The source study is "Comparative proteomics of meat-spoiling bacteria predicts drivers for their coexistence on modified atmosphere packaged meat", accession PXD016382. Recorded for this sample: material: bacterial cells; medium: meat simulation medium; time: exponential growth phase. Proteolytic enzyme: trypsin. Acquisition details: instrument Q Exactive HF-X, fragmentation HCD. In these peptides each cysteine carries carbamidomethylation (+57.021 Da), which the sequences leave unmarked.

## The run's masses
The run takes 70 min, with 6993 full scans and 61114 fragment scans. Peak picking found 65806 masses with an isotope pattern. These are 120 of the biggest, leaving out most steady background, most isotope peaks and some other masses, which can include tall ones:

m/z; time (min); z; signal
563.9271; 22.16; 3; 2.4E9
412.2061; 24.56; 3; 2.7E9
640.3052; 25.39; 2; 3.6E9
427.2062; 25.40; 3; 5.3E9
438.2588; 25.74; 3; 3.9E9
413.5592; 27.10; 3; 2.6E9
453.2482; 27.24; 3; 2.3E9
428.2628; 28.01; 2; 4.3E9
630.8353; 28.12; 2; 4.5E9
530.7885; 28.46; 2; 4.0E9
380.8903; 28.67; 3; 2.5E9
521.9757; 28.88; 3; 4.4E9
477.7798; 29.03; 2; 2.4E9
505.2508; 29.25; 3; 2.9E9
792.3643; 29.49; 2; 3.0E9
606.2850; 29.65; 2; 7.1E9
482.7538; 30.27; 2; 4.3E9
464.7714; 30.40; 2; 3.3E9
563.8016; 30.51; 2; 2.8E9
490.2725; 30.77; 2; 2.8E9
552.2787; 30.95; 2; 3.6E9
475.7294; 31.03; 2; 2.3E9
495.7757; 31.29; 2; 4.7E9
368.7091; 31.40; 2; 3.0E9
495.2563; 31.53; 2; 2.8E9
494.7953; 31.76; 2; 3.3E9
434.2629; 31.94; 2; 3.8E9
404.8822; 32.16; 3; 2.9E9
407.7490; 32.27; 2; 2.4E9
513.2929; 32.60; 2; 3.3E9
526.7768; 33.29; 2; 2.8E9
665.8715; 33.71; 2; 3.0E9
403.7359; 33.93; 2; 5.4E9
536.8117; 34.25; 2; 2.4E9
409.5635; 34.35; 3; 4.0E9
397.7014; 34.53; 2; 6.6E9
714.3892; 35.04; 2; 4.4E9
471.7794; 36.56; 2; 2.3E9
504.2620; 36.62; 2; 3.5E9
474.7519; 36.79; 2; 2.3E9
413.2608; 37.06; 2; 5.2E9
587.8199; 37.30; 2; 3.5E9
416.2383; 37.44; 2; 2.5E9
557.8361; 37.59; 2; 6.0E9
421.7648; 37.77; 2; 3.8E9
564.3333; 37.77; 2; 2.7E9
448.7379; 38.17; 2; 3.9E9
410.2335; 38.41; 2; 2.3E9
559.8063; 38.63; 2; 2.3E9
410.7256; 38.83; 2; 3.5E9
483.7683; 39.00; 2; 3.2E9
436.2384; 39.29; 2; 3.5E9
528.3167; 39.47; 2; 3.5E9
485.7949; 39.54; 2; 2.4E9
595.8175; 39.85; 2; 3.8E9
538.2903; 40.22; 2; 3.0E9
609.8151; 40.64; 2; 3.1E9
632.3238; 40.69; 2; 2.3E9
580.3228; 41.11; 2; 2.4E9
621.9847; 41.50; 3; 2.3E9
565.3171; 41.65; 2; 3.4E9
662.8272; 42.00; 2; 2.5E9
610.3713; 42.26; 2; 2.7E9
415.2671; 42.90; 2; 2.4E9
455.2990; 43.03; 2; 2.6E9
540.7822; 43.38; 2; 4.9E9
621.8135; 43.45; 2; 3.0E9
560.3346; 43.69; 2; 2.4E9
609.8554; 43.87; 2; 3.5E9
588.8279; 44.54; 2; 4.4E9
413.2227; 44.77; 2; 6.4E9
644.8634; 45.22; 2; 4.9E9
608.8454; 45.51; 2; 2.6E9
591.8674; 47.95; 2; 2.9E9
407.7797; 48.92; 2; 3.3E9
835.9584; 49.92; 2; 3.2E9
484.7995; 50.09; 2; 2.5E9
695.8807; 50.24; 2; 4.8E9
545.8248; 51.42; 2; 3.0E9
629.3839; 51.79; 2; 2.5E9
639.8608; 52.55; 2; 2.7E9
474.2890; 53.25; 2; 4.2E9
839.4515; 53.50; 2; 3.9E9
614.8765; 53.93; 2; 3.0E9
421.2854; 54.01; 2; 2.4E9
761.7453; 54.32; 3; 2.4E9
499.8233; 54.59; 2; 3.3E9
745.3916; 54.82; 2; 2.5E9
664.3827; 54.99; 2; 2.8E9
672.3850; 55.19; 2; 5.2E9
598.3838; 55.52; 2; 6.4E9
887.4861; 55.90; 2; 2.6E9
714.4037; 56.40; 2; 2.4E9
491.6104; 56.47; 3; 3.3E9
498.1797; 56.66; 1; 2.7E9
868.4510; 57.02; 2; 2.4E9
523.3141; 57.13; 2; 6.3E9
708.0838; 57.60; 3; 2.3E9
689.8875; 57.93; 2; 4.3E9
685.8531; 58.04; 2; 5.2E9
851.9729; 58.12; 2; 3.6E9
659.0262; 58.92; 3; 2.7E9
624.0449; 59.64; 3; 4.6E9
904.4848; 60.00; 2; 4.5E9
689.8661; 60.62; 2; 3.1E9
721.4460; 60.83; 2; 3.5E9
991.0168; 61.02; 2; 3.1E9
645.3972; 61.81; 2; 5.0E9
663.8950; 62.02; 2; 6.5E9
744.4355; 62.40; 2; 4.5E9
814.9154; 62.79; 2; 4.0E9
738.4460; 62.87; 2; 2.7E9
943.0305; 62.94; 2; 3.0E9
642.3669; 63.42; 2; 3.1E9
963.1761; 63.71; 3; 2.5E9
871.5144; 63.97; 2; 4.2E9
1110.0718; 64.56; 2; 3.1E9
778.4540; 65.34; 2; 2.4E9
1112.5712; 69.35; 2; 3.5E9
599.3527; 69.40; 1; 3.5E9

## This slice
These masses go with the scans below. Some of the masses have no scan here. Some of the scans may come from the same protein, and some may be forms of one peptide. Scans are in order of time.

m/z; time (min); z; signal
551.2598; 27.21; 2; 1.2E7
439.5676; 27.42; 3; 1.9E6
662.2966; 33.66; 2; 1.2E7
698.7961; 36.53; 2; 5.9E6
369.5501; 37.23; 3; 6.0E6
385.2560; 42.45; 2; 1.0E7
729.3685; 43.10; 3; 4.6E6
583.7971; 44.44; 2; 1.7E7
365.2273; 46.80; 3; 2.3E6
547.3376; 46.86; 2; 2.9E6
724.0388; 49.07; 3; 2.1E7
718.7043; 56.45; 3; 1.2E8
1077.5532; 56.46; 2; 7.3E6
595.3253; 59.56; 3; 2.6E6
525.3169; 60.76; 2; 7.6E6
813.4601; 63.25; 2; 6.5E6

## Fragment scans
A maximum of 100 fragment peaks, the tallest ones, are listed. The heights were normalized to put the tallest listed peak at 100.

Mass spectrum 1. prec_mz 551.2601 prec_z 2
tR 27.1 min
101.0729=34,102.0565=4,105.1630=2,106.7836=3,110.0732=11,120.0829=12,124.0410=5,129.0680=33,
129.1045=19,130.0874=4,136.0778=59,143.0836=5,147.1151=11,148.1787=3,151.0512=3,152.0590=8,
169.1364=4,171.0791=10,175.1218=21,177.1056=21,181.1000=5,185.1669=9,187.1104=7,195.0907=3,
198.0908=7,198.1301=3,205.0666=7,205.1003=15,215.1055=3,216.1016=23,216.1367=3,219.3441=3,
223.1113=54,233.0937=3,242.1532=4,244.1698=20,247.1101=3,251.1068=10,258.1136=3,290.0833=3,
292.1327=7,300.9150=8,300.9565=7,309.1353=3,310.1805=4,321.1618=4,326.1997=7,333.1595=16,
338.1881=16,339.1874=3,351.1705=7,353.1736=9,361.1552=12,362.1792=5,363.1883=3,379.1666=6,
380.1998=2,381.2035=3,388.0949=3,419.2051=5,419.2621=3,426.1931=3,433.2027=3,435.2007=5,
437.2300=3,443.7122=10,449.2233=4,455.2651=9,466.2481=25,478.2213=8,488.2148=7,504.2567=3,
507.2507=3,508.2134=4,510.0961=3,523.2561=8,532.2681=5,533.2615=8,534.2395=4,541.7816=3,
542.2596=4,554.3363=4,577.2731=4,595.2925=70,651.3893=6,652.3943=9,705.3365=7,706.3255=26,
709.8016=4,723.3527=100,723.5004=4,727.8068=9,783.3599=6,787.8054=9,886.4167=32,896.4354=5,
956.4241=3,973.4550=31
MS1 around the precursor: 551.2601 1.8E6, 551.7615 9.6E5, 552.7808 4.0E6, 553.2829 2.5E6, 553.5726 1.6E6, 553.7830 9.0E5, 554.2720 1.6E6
Fragment ions: 175.12 y1+ +R | 338.19 y2+ +Y | 466.25 y3+ +Q | 595.29 y4+ +E | 723.35 y5+ +Q | 362.18 y5++ | 886.42 y6+ +Y | 443.71 y6++ | 973.46 y7+ +S | 129.07 b2+ +GA | 216.10 b3+ +S | 379.17 b4+ +Y | 321.16 y2-NH3+ | 449.22 y3-NH3+ | 705.34 y5-H2O+ | 706.33 y5-NH3+ | 353.17 y5-H2O++ | 435.20 y6-NH3++ | 956.42 y7-NH3+ | 478.22 y7-H2O++ | 198.09 b3-H2O+ | 361.16 b4-H2O+ | 101.07 a2+ | 351.17 a4+ | 542.26 p-H2O++ | 223.11 SY-CO internal | 233.09 SY-H2O internal | 251.11 SY internal | 258.11 QE internal | 292.13 YQ internal | 508.21 SYQE internal | 102.06 imm E | 136.08 imm Y
Top hit: GASYQEQYR (prob. 99%)
Protein: Sodium/hydrogen exchanger family protein (CKN69_06910, A0A5F0MFK5)

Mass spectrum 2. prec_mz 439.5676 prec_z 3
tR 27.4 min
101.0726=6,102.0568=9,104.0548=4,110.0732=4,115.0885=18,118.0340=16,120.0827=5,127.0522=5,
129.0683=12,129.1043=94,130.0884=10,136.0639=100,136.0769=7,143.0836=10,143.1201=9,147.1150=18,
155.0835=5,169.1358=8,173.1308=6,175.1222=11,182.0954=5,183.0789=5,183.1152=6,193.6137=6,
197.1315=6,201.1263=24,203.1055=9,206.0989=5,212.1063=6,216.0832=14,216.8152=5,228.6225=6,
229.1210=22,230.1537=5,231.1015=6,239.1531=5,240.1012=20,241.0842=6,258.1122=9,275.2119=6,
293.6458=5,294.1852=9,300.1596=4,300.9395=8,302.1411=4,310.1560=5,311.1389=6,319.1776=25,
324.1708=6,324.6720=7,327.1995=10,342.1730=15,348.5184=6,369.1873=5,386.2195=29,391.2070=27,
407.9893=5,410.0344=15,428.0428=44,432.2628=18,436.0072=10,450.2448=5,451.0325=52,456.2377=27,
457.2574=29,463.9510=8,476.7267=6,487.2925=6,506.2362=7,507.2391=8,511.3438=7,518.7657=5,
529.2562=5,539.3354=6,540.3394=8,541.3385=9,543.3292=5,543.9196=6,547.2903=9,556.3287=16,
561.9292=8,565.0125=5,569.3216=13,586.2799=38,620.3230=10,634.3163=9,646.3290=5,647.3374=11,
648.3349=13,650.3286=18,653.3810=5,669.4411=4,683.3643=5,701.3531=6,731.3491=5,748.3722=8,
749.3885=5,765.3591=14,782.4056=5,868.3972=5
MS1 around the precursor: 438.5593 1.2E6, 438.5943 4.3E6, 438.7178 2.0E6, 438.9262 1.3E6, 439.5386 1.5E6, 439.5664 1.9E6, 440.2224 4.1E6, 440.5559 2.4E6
Fragment ions: 175.12 y1+ +R | 319.18 y3+ +GS | 432.26 y4+ +I | 547.29 y5+ +D | 634.32 y6+ +S | 748.37 y7+ +N | 456.24 b4+ | 228.62 b4++ | 569.32 b5+ +L | 683.36 b6+ +N | 731.35 y7-NH3+ | 868.40 b8-NH3+ | 101.07 imm Q
Top hit: RQNGLNSDIGSR (prob. 90%)
Protein: Sodium/hydrogen exchanger family protein (CKN69_06910, A0A5F0MFK5)

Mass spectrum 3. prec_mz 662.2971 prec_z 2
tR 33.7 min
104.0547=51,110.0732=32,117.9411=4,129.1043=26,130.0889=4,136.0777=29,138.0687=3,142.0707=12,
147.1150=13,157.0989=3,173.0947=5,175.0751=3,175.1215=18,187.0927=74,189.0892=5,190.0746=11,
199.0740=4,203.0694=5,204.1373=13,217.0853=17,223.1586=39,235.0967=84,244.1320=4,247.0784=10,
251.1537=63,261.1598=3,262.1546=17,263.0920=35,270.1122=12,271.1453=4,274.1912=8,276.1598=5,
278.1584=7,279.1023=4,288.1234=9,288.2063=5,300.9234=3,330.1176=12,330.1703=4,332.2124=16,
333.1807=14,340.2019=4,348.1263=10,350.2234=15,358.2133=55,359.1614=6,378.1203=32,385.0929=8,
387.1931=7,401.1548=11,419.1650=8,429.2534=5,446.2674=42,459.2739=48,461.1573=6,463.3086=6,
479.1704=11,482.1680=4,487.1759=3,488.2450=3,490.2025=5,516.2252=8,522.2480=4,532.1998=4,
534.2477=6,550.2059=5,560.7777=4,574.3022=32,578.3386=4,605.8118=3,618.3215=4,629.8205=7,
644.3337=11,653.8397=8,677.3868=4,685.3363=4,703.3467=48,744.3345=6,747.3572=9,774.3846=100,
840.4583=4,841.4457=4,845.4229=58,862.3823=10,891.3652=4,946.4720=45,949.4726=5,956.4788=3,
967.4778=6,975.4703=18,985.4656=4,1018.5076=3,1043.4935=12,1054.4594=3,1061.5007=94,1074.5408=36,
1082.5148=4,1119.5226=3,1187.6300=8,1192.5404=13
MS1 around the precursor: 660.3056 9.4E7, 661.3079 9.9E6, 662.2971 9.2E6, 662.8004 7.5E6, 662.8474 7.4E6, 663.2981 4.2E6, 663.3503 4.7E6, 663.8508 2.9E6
Fragment ions: 175.12 y1+ +R | 288.21 y2+ +I | 459.27 y4+ +GN | 574.30 y5+ +D | 703.35 y6+ +E | 774.38 y7+ +A | 845.42 y8+ +A | 946.47 y9+ +T | 1061.50 y10+ +D | 1192.54 y11+ +M | 263.09 b2+ +MM | 378.12 b3+ +D | 479.17 b4+ +T | 550.21 b5+ +A | 685.34 y6-H2O+ | 1043.49 y10-H2O+ | 522.25 y10-H2O++ | 461.16 b4-H2O+ | 532.20 b5-H2O+ | 235.10 a2+ | 173.09 TA internal | 189.09 DT-CO internal | 199.07 DT-H2O internal | 217.09 DT internal | 244.13 TAA internal | 247.08 MD internal | 270.11 DTA-H2O internal | 288.12 DTA internal | 330.12 MDT-H2O internal | 348.13 MDT internal | 359.16 DTAA internal | 419.17 MDTA internal | 104.05 imm M
Top hit: MMDTAAEDGNIR (prob. 99%)
Protein: PTS mannose/fructose/sorbose transporter subunit IIC (CKN69_02935, A0A2R8A4D0)

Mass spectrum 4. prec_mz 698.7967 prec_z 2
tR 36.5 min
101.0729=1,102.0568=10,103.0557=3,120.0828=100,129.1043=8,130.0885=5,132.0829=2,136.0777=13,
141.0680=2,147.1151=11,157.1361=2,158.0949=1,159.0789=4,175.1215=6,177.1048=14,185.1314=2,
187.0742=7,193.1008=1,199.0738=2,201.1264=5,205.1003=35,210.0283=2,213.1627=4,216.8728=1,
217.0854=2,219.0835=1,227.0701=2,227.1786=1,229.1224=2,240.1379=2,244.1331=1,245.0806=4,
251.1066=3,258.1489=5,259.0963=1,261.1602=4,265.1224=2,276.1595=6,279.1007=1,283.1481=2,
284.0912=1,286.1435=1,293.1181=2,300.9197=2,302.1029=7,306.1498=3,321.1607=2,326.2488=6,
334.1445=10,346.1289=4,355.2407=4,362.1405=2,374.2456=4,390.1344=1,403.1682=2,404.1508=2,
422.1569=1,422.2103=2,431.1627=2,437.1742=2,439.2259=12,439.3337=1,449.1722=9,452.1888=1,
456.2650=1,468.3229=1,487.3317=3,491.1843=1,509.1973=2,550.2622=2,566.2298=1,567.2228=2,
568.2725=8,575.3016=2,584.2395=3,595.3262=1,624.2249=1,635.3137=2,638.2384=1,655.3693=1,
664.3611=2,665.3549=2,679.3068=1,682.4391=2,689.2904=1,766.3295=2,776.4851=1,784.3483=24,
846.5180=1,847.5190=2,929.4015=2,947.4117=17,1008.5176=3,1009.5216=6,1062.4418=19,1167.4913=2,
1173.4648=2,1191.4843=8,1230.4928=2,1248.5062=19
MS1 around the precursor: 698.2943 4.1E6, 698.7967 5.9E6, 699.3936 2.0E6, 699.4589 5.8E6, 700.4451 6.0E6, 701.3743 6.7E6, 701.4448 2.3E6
Fragment ions: 147.12 y1+ +K | 276.16 y2+ +E | 439.23 y3+ +Y | 568.27 y4+ +E | 784.35 y6+ +SE | 947.41 y7+ +Y | 1062.44 y8+ +D | 1191.48 y9+ +E | 1248.51 y10+ +G | 205.10 b2+ +FG | 334.14 b3+ +E | 449.17 b4+ +D | 129.10 y1-H2O+ | 130.09 y1-NH3+ | 258.15 y2-H2O+ | 550.26 y4-H2O+ | 679.31 y5-H2O+ | 766.33 y6-H2O+ | 929.40 y7-H2O+ | 1173.46 y9-H2O+ | 1230.49 y10-H2O+ | 431.16 b4-H2O+ | 177.10 a2+ | 306.15 a3+ | 689.29 p-H2O++ | 159.08 GE-CO internal | 187.07 GE internal | 199.07 SE-H2O internal | 217.09 SE internal | 227.07 ED-H2O internal | 245.08 ED internal | 251.11 YS internal | 259.10 EE internal | 265.12 EY-CO internal | 279.10 DY internal | 284.09 GED-H2O internal | 293.12 EY internal | 302.10 GED internal | 346.13 SEE internal | 509.20 YSEE internal | 102.06 imm E | 120.08 imm F | 136.08 imm Y
Top hit: FGEDYSEEYEK as its M+1 isotope (prob. 99%)
Protein: Sodium/hydrogen exchanger family protein (CKN69_06910, A0A5F0MFK5)

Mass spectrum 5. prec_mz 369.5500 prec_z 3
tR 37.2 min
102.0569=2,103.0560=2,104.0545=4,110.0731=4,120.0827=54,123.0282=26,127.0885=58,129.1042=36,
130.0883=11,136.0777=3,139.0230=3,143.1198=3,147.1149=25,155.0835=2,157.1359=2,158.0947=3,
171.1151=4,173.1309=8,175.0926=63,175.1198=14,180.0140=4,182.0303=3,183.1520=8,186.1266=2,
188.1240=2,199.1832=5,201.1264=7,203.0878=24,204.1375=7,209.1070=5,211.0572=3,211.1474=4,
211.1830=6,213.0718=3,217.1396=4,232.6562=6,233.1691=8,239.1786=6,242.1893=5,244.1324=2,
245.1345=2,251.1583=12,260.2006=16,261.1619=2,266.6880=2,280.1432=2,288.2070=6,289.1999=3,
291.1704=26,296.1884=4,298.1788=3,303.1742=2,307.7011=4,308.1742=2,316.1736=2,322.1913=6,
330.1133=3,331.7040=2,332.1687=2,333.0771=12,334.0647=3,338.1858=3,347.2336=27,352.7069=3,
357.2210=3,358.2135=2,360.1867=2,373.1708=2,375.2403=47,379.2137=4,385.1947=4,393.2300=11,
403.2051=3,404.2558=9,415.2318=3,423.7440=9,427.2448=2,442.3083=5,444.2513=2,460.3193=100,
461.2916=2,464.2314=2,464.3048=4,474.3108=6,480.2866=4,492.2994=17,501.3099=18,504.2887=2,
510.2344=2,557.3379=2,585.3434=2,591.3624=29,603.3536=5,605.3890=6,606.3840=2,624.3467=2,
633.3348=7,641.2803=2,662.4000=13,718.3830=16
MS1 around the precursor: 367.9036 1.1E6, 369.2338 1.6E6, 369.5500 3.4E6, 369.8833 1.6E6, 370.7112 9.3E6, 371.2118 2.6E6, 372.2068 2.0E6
Fragment ions: 175.12 y1+ +R | 288.21 y2+ +I | 375.24 y3+ +S | 188.12 y3++ | 474.31 y4+ +V | 603.35 y5+ +E | 718.38 y6+ +D | 423.74 y7++ +K | 480.29 y8++ +L | 261.16 b2+ +FL | 504.29 b4+ +KD | 633.33 b5+ +E | 158.09 y1-NH3+ | 358.21 y3-NH3+ | 585.34 y5-H2O+ | 415.23 y7-NH3++ | 186.13 b3-H2O++ | 244.13 b4-NH3++ | 233.17 a2+ | 357.22 LKD internal | 102.06 imm E | 120.08 imm F
Top hit: FLKDEVSIR (prob. 99%)
Protein: Sodium/hydrogen exchanger family protein (CKN69_06910, A0A5F0MFK5)

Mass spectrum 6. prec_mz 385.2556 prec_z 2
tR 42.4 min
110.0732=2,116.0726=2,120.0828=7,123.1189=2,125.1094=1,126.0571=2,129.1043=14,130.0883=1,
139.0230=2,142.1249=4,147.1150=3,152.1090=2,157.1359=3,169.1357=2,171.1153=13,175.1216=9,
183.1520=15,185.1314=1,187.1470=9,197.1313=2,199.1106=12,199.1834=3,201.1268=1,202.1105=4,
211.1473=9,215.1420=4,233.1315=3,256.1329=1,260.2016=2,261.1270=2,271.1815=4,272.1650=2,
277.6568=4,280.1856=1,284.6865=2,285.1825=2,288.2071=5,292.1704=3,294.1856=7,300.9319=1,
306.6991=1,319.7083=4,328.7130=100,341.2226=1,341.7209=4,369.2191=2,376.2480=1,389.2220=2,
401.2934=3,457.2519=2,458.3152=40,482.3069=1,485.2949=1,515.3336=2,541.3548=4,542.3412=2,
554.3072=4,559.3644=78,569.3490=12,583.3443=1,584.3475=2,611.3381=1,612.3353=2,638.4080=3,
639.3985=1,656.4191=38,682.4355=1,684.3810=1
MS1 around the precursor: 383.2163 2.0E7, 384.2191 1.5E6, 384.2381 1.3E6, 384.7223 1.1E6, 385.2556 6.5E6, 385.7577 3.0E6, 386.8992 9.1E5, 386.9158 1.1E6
Fragment ions: 175.12 y1+ +R | 288.21 y2+ +L | 401.29 y3+ +I | 458.32 y4+ +G | 559.36 y5+ +T | 280.19 y5++ | 656.42 y6+ +P | 328.71 y6++ | 211.15 b2+ +LP | 369.22 b4+ +TG | 482.31 b5+ +I | 271.18 y2-NH3+ | 541.35 y5-H2O+ | 542.34 y5-NH3+ | 638.41 y6-H2O+ | 639.40 y6-NH3+ | 319.71 y6-H2O++ | 294.19 b3-H2O+ | 183.15 a2+ | 341.22 a4+ | 376.25 p-H2O++ | 171.12 GI internal | 199.11 PT internal | 256.13 PTG internal | 272.17 TGI internal
Top hit: LPTGILR (prob. 99%)
Protein: Sodium/hydrogen exchanger family protein (CKN69_06910, A0A5F0MFK5)

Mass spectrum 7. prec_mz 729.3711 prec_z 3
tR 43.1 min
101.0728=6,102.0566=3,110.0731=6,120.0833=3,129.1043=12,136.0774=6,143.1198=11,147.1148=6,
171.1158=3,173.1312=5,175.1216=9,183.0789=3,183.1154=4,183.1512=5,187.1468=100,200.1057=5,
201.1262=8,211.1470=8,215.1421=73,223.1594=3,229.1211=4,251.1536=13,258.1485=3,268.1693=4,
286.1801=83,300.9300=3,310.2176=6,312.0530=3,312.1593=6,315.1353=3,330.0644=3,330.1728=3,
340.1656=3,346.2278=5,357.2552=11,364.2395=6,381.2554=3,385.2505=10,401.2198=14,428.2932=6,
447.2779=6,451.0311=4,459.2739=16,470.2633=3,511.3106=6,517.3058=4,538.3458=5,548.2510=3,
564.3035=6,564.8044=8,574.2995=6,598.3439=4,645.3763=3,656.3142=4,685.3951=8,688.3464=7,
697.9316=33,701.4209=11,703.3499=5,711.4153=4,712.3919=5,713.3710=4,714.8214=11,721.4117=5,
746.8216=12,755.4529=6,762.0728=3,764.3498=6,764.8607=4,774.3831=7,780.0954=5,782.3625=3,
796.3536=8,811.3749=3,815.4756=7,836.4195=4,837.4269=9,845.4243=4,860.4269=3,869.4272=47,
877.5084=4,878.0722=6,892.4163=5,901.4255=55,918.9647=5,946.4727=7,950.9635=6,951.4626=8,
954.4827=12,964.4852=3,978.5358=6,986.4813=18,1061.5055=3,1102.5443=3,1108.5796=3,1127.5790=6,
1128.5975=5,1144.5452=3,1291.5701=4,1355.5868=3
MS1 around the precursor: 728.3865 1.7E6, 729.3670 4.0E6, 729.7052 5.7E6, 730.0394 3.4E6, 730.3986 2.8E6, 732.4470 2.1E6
Relative to scan 3, the neutral mass is about 862.51 Da heavier. Shared peaks include scan 3's y1+, y4+, y5+, y6+, y7+, y8+, y9+ and y10+.
Fragment ions: 175.12 y1+ +R | 459.27 y4+ +GNI | 574.30 y5+ +D | 703.35 y6+ +E | 774.38 y7+ +A | 845.42 y8+ +A | 946.47 y9+ +T | 1061.51 y10+ +D | 1355.59 y12+ +M[Oxidation]M[Oxidation] | 746.82 y13++ +H | 796.35 y14++ +V | 901.43 y16++ +PI | 950.96 y17++ +V | 986.48 y18++ +A | 215.14 b2+ +TL | 286.18 b3+ +A | 385.25 b4+ +V | 1144.55 y11-CH4SO+ | 1291.57 y12-CH4SO+ | 714.82 y13-CH4SO++ | 869.43 y16-CH4SO++ | 892.42 y16-H2O++ | 918.96 y17-CH4SO++ | 954.48 y18-CH4SO++ | 268.17 b3-H2O+ | 187.15 a2+ | 357.26 a4+ | 143.12 AV-CO internal | 171.12 AV internal | 183.15 PI-CO internal | 211.15 PI internal | 310.22 VPI internal | 381.26 LAVP internal | 447.28 PIVH internal | 102.06 imm E | 110.07 imm H | 951.46 y17++ isotope
Top hit: TLAVPIVHM[Oxidation]M[Oxidation]DTAAEDGNIR (prob. 99%)
Protein: PTS mannose/fructose/sorbose transporter subunit IIC (CKN69_02935, A0A2R8A4D0)

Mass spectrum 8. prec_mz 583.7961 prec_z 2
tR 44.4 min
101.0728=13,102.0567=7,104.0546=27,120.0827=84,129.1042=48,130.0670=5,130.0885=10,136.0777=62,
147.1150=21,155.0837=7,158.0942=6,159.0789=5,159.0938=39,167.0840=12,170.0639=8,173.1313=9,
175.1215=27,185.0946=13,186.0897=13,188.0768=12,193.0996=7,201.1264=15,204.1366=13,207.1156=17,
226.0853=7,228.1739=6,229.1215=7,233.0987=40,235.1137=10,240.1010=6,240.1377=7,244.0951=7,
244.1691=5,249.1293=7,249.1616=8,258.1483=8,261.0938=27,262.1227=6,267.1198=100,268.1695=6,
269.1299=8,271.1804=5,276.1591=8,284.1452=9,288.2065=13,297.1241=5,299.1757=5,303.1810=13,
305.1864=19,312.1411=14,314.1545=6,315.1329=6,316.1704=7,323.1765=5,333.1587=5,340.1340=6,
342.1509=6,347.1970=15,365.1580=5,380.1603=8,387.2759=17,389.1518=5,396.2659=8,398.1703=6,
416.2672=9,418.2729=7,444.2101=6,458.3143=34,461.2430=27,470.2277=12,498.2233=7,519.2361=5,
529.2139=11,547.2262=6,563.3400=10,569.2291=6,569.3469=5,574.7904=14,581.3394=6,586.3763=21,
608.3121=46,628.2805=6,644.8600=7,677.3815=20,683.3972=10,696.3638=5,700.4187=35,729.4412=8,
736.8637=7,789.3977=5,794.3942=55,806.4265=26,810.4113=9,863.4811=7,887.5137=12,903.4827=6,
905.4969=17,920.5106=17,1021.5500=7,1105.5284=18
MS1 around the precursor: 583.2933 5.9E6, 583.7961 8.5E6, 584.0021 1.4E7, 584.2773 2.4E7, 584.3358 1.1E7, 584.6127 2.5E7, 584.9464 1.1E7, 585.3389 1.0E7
Fragment ions: 147.12 y1+ +K | 204.14 y2+ +G | 305.19 y3+ +T | 418.27 y4+ +L | 581.34 y5+ +Y | 696.36 y6+ +D | 810.41 y7+ +N | 244.10 b2+ +QD | 129.10 y1-H2O+ | 130.09 y1-NH3+ | 905.50 y8-H2O+ | 226.09 b2-H2O+ | 569.23 b5-NH3+ | 101.07 a1+ | 574.79 p-H2O++ | 136.08 imm Y
Top hit: QDLNDYLTGK (prob. 90%)
Protein: Antirepressor (CKN69_00800, A0A5F0MQC7)
Further peaks fit a co-eluting peptide: FSVKPGITGYNQAVLR (3+), giving 175.12 y1+ | 288.21 y2+ | 387.28 y3+ | 458.31 y4+ | 586.38 y5+ | 700.42 y6+ | 729.44 b7+ | 863.48 y7+ | 887.51 b9+ | 920.51 y8+

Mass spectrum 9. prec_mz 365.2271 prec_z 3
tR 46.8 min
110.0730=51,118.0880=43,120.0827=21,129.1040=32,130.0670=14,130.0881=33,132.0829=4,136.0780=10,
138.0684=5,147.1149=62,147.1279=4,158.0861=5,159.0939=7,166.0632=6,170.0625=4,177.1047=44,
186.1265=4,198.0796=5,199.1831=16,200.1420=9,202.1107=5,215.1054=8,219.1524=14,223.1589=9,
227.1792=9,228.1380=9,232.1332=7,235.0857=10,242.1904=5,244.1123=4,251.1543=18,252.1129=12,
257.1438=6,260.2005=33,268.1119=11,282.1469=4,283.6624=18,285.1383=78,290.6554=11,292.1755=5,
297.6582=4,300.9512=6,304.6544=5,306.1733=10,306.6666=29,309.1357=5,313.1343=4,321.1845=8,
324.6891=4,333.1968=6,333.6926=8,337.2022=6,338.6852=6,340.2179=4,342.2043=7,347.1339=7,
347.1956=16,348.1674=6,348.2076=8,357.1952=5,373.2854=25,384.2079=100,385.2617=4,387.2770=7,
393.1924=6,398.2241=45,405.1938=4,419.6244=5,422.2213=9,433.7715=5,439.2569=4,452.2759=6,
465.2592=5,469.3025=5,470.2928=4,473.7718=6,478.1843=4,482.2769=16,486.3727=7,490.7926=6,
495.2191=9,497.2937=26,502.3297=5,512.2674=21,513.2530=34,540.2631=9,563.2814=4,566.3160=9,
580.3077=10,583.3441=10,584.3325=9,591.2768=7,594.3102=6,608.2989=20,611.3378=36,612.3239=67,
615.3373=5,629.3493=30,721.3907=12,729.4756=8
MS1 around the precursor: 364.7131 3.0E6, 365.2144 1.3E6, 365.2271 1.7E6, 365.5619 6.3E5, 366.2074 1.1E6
Fragment ions: 147.11 y1+ +K | 260.20 y2+ +L | 373.29 y3+ +L | 486.37 y4+ +I | 729.48 y6+ +GW | 433.77 y7++ +H | 490.79 y8++ +N | 228.14 b2+ +LN | 422.22 b4+ +HG | 608.30 b5+ +W | 304.65 b5++ | 721.39 b6+ +I | 129.10 y1-H2O+ | 130.09 y1-NH3+ | 242.19 y2-H2O+ | 482.28 y8-NH3++ | 348.17 b3-NH3+ | 405.19 b4-NH3+ | 591.28 b5-NH3+ | 200.14 a2+ | 337.20 a3+ | 580.31 a5+ | 309.14 NHG internal | 357.20 GWI internal | 495.22 NHGW internal | 110.07 imm H | 159.09 imm W
Top hit: LNHGWILLK (prob. 99%)
Protein: Sodium/hydrogen exchanger family protein (CKN69_06910, A0A5F0MFK5)

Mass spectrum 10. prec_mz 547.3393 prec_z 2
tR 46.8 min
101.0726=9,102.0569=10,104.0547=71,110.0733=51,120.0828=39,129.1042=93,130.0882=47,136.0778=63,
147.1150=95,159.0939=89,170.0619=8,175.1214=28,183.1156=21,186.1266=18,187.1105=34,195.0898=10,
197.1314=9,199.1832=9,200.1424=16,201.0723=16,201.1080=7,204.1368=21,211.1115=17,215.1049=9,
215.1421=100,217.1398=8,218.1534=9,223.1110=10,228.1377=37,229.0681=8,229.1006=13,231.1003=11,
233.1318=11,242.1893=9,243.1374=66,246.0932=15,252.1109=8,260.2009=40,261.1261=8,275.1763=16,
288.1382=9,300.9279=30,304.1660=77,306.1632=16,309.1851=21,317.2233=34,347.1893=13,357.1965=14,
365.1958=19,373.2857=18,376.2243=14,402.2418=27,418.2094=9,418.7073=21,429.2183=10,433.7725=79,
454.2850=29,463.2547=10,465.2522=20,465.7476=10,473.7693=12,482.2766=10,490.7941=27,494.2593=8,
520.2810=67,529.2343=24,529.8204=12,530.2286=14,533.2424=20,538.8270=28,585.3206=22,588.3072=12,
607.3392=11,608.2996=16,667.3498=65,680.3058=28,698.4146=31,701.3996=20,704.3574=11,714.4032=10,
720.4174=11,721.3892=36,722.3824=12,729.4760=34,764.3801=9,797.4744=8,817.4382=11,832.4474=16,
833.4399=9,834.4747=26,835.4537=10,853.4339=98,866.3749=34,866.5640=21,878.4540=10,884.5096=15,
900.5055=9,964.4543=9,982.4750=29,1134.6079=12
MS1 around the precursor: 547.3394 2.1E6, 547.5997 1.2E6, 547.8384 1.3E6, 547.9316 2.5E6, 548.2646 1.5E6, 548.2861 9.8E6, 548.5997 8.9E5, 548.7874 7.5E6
Same neutral mass as scan 9, at another charge and at about the same time. Shared peaks include that scan's b5+, b6+, y1+, y2+, y3+, y6+, y7++ and y8++.
Fragment ions: 147.12 y1+ +K | 260.20 y2+ +L | 373.29 y3+ +L | 729.48 y6+ +GWI | 433.77 y7++ +H | 490.79 y8++ +N | 228.14 b2+ +LN | 365.20 b3+ +H | 608.30 b5+ +GW | 721.39 b6+ +I | 834.47 b7+ +L | 129.10 y1-H2O+ | 130.09 y1-NH3+ | 242.19 y2-H2O+ | 482.28 y8-NH3++ | 211.11 b2-NH3+ | 347.19 b3-H2O+ | 704.36 b6-NH3+ | 200.14 a2+ | 538.83 p-NH3++ | 357.20 GWI internal | 494.26 HGWI internal | 110.07 imm H | 159.09 imm W
Top hit: LNHGWILLK (prob. 99%)
Protein: Sodium/hydrogen exchanger family protein (CKN69_06910, A0A5F0MFK5)
Further peaks fit a co-eluting peptide: IEWFGSTGKA (2+), giving 218.15 y2+ | 243.14 b2+ | 275.18 y3+ | 376.22 y4+ | 429.22 b3+ | 463.25 y5+ | 520.28 y6+ | 667.35 y7+ | 853.43 y8+ | 982.48 y9+

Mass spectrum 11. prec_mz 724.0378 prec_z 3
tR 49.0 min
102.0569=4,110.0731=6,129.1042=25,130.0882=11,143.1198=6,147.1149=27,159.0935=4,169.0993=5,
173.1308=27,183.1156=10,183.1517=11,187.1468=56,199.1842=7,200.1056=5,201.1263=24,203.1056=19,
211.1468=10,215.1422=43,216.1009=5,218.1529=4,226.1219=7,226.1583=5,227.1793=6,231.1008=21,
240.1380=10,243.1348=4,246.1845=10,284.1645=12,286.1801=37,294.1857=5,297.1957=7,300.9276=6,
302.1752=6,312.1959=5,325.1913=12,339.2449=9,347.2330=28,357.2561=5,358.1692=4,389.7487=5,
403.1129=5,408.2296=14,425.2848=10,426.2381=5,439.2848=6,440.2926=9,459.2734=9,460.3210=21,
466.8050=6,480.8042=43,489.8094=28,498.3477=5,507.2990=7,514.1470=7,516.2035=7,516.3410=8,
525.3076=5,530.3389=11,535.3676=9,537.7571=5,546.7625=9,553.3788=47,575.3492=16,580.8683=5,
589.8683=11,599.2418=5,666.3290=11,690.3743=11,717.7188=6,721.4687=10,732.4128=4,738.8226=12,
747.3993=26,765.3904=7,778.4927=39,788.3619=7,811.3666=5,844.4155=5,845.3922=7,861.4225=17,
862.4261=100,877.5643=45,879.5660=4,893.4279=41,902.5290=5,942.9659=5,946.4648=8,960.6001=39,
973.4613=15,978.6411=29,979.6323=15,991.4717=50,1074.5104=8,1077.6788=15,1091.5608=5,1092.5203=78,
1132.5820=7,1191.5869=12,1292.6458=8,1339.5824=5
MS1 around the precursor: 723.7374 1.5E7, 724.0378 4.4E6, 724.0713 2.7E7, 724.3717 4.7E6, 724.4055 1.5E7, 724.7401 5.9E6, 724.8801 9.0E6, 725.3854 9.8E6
Relative to scan 7, this peptide measures about 16.00 Da lighter. Recurring here: that scan's b2+, b3+, y4+ and y9+. Shifted by that mass, divided by the ion's charge: that scan's y12+ to 1339.58, y13++ to 738.82, y14++ to 788.36, y16++ to 893.43, y17++ to 942.97.
Fragment ions: 459.27 y4+ | 946.46 y9+ | 1339.58 y12+ +MM[Oxidation]D | 738.82 y13++ +H | 788.36 y14++ +V | 893.43 y16++ +PI | 942.97 y17++ +V | 215.14 b2+ +TL | 286.18 b3+ +A | 187.15 a2+ | 102.06 imm E | 110.07 imm H
Top hit: TLAVPIVHMM[Oxidation]DTAAEDGNIR (prob. 55%) / TLAVPIVHM[Oxidation]MDTAAEDGNIR (prob. 35%)
The fragments leave the site open.
Protein: PTS mannose/fructose/sorbose transporter subunit IIC (CKN69_02935, A0A2R8A4D0)

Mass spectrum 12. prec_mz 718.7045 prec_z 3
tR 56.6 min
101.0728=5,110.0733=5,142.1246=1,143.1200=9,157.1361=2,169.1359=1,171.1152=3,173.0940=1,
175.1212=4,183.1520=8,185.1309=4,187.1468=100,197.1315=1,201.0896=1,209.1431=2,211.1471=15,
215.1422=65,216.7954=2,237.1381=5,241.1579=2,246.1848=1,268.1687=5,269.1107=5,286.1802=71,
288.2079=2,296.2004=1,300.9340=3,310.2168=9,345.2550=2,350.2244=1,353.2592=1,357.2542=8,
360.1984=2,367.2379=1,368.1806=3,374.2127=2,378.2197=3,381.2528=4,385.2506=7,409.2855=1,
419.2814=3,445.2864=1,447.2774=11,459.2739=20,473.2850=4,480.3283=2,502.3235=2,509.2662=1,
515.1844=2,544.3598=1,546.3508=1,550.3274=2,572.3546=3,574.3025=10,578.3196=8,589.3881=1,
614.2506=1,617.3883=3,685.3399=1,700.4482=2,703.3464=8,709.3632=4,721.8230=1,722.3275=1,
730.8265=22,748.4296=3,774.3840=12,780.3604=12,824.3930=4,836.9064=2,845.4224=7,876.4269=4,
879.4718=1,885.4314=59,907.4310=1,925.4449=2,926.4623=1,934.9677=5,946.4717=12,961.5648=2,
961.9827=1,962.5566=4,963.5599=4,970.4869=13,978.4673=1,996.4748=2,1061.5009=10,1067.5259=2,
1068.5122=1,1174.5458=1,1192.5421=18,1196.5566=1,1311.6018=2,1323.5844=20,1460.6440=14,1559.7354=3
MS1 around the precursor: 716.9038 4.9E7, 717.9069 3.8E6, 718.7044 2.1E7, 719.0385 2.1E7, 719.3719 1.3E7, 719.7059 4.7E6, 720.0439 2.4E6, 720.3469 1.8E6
Against scan 7, the neutral mass is about 32.00 Da lighter. Recurring here: that scan's y1+, y4+, y5+, y6+, y7+, y8+, y9+ and y10+. Moved by the same mass, divided by the ion's charge: that scan's y12+ to 1323.58, y13++ to 730.83, y14++ to 780.36, y16++ to 885.43, y17++ to 934.97.
Fragment ions: 175.12 y1+ +R | 288.21 y2+ +I | 459.27 y4+ +GN | 574.30 y5+ +D | 703.35 y6+ +E | 774.38 y7+ +A | 845.42 y8+ +A | 946.47 y9+ +T | 1061.50 y10+ +D | 1192.54 y11+ +M | 1323.58 y12+ +M | 1460.64 y13+ +H | 730.83 y13++ | 780.36 y14++ +V | 836.91 y15++ +I | 885.43 y16++ +P | 934.97 y17++ +V | 970.49 y18++ +A | 215.14 b2+ +TL | 286.18 b3+ +A | 385.25 b4+ +V | 962.56 b9+ | 685.34 y6-H2O+ | 721.82 y13-H2O++ | 876.43 y16-H2O++ | 197.13 b2-H2O+ | 268.17 b3-H2O+ | 367.24 b4-H2O+ | 925.44 b18-NH3++ | 187.15 a2+ | 357.25 a4+ | 143.12 AV-CO internal | 157.14 LA-CO internal | 171.12 AV internal | 173.09 TA internal | 183.15 PI-CO internal | 185.13 LA internal | 201.09 AE internal | 209.14 VH-CO internal | 211.15 PI internal | 237.14 VH internal | 269.11 HM internal | 310.22 VPI internal | 350.22 IVH internal | 368.18 VHM internal | 381.25 LAVP internal | 409.29 VPIV internal | 447.28 PIVH internal | 515.18 HMMD internal | 578.32 PIVHM internal | 709.36 PIVHMM internal | 110.07 imm H | 722.33 y13-H2O++ isotope | 963.56 b9+ isotope
Top hit: TLAVPIVHMMDTAAEDGNIR (prob. 99%)
Protein: PTS mannose/fructose/sorbose transporter subunit IIC (CKN69_02935, A0A2R8A4D0)

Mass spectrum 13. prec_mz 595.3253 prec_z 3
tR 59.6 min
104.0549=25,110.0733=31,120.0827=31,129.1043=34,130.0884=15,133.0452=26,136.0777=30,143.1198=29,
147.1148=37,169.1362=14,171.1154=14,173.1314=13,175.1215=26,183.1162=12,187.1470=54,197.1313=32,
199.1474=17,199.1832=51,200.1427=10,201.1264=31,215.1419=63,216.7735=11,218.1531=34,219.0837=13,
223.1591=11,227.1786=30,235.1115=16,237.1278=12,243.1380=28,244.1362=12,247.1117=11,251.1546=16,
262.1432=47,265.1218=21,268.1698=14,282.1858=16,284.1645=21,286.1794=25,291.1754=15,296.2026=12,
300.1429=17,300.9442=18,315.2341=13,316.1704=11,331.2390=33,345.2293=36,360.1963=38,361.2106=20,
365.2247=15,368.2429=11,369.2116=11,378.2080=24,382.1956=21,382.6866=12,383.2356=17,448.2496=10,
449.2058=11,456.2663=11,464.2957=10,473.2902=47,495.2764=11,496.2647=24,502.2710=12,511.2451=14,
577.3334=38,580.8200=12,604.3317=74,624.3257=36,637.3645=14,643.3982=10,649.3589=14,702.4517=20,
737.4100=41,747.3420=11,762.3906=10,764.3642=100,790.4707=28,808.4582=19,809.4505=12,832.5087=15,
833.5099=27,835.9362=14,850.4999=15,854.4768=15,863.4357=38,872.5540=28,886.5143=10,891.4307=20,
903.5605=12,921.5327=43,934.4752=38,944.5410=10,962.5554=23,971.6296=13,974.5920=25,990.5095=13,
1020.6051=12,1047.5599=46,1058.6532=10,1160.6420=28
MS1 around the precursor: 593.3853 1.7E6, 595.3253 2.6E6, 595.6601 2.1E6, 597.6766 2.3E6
Fragment ions: 175.12 y1+ +R | 345.23 y3+ +GI | 473.29 y4+ +Q | 604.33 y5+ +M | 764.36 y6+ +C | 382.69 y6++ | 863.44 y7+ +V | 934.48 y8+ +A | 1047.56 y9+ +L | 1160.64 y10+ +I | 580.82 y10++ | 649.36 y11++ +H | 835.94 y14++ +EML | 243.14 b2+ +IE | 624.33 b5+ +MLH | 737.41 b6+ +I | 369.21 b6++ | 850.50 b7+ +L | 921.53 b8+ +A | 1020.61 b9+ +V | 456.27 y4-NH3+ | 747.34 y6-NH3+ | 215.14 a2+ | 382.20 MLH internal | 104.05 imm M | 110.07 imm H | 133.05 imm C(cam)
Top hit: IEMLHILAVCMQGIR (prob. 99%)
Protein: PTS mannose/fructose/sorbose transporter subunit IIC (CKN69_02935, A0A2R8A4D0)

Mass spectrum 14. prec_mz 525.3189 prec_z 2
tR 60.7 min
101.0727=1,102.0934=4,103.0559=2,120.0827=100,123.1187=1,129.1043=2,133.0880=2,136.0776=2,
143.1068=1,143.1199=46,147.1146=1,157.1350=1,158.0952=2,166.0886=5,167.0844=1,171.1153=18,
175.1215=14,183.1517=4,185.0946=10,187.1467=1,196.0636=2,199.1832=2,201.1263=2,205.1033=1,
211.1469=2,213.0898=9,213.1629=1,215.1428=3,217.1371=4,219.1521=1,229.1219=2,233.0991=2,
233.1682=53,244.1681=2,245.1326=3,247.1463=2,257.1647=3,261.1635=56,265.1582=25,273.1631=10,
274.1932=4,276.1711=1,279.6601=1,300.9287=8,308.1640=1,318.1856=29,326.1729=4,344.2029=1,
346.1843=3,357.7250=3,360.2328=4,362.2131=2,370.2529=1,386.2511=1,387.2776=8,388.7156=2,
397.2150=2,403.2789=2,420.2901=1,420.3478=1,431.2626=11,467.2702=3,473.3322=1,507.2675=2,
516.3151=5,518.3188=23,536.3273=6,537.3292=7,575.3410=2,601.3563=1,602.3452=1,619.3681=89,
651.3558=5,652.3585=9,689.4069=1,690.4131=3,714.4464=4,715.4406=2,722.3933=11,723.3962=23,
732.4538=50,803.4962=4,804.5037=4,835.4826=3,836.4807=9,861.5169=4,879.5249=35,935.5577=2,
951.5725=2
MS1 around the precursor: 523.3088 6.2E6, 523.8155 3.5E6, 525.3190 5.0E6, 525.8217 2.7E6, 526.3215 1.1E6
Fragment ions: 175.12 y1+ +R | 274.19 y2+ +V | 387.28 y3+ +I | 518.32 y4+ +M | 619.37 y5+ +T | 732.45 y6+ +L | 879.52 y7+ +F | 171.12 b2+ +GL | 318.19 b3+ +F | 158.10 y1-NH3+ | 257.16 y2-NH3+ | 370.25 y3-NH3+ | 601.36 y5-H2O+ | 602.35 y5-NH3+ | 714.45 y6-H2O+ | 357.73 y6-H2O++ | 861.52 y7-H2O+ | 431.26 y7-H2O++ | 143.12 a2+ | 516.32 p-H2O++ | 187.15 LT-CO internal | 205.10 TM-CO internal | 213.16 IV internal | 215.14 LT internal | 233.10 TM internal | 233.17 LF-CO internal | 261.16 LF internal | 344.20 MIV internal | 346.18 LTM internal | 362.21 FLT internal | 120.08 imm F
Top hit: GLFLTMIVR (prob. 99%)
Protein: PTS mannose/fructose/sorbose transporter subunit IIC (CKN69_02935, A0A2R8A4D0)

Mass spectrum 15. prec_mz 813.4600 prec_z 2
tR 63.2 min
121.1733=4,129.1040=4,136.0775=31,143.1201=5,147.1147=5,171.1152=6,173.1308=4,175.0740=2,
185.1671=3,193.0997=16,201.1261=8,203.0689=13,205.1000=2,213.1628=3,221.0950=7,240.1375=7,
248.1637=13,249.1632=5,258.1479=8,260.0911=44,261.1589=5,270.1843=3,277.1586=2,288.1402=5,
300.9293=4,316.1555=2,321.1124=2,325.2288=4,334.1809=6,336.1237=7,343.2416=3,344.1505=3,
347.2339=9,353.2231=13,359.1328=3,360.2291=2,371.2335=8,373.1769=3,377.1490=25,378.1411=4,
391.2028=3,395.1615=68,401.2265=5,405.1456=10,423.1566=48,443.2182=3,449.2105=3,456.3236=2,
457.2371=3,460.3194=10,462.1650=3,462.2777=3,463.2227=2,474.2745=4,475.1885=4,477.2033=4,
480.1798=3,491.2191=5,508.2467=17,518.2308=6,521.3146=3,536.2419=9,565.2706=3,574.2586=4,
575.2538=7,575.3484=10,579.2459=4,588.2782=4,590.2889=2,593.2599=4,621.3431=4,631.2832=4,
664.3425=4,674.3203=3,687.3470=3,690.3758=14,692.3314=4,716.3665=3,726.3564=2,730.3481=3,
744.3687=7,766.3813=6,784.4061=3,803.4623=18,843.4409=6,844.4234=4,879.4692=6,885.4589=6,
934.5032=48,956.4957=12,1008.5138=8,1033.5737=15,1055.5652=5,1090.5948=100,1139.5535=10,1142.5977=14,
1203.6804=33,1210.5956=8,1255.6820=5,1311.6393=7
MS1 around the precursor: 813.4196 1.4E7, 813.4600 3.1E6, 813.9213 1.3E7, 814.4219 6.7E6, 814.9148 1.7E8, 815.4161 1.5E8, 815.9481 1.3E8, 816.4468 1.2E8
Fragment ions: 147.11 y1+ +K | 261.16 y2+ +N | 360.23 y3+ +V | 474.27 y4+ +N | 621.34 y5+ +F | 784.41 y6+ +Y | 885.46 y7+ +T | 956.50 y8+ +A | 1055.57 y9+ +V | 1142.60 y10+ +S | 1255.68 y11+ +I | 171.12 b2+ +GI | 258.15 b3+ +S | 371.23 b4+ +L | 129.10 y1-H2O+ | 240.14 b3-H2O+ | 353.22 b4-H2O+ | 143.12 a2+ | 136.08 imm Y
Top hit: GISLISVATYFNVNK (prob. 99%)
Protein: Antirepressor (CKN69_00800, A0A5F0MQC7)
Further peaks fit a co-eluting peptide: SDGYIGVMIDDLVTK (2+), giving 203.07 b2+ | 248.16 y2+ | 260.09 b3+ | 347.23 y3+ | 423.16 b4+ | 460.32 y4+ | 536.24 b5+ | 575.35 y5+ | 593.26 b6+ | 690.38 y6+ | 692.33 b7+ | 803.46 y7+ | 934.50 y8+ | 1033.57 y9+ | 1090.59 y10+ | 1203.68 y11+

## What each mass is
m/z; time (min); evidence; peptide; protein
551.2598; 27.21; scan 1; GASYQEQYR; Sodium/hydrogen exchanger family protein (A0A5F0MFK5)
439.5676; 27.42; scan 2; RQNGLNSDIGSR; Sodium/hydrogen exchanger family protein (A0A5F0MFK5)
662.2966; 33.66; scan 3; MMDTAAEDGNIR; PTS mannose/fructose/sorbose transporter subunit IIC (A0A2R8A4D0)
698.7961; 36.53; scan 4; FGEDYSEEYEK as its M+1 isotope; Sodium/hydrogen exchanger family protein (A0A5F0MFK5)
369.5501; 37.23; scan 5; FLKDEVSIR; Sodium/hydrogen exchanger family protein (A0A5F0MFK5)
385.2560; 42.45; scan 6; LPTGILR; Sodium/hydrogen exchanger family protein (A0A5F0MFK5)
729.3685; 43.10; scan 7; TLAVPIVHM[Oxidation]M[Oxidation]DTAAEDGNIR; PTS mannose/fructose/sorbose transporter subunit IIC (A0A2R8A4D0)
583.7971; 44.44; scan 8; QDLNDYLTGK; Antirepressor (A0A5F0MQC7)
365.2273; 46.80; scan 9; LNHGWILLK; Sodium/hydrogen exchanger family protein (A0A5F0MFK5)
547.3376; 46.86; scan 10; LNHGWILLK; Sodium/hydrogen exchanger family protein (A0A5F0MFK5)
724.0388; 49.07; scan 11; TLAVPIVHMM[Oxidation]DTAAEDGNIR (site uncertain); PTS mannose/fructose/sorbose transporter subunit IIC (A0A2R8A4D0)
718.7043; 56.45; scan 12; TLAVPIVHMMDTAAEDGNIR; PTS mannose/fructose/sorbose transporter subunit IIC (A0A2R8A4D0)
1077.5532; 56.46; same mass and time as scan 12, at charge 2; TLAVPIVHMMDTAAEDGNIR; PTS mannose/fructose/sorbose transporter subunit IIC (A0A2R8A4D0)
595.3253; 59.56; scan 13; IEMLHILAVCMQGIR; PTS mannose/fructose/sorbose transporter subunit IIC (A0A2R8A4D0)
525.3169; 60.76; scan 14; GLFLTMIVR; PTS mannose/fructose/sorbose transporter subunit IIC (A0A2R8A4D0)
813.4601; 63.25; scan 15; GISLISVATYFNVNK; Antirepressor (A0A5F0MQC7)

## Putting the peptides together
- Scans 1, 2, 4, 5, 6, 9 and 10: 6 peptides of Sodium/hydrogen exchanger family protein (CKN69_06910, A0A5F0MFK5). These scans cover residues 143-149, 503-511, 546-566, 582-590 and 643-653 of its 705 residues.
- Scans 3, 7, 11, 12, 13 and 14: 4 peptides of PTS mannose/fructose/sorbose transporter subunit IIC (CKN69_02935, A0A2R8A4D0). These scans cover residues 107-135 and 137-151 of its 267 residues.
- Scans 8 and 15: 2 peptides of Antirepressor (CKN69_00800, A0A5F0MQC7). These scans cover residues 19-43 of its 63 residues.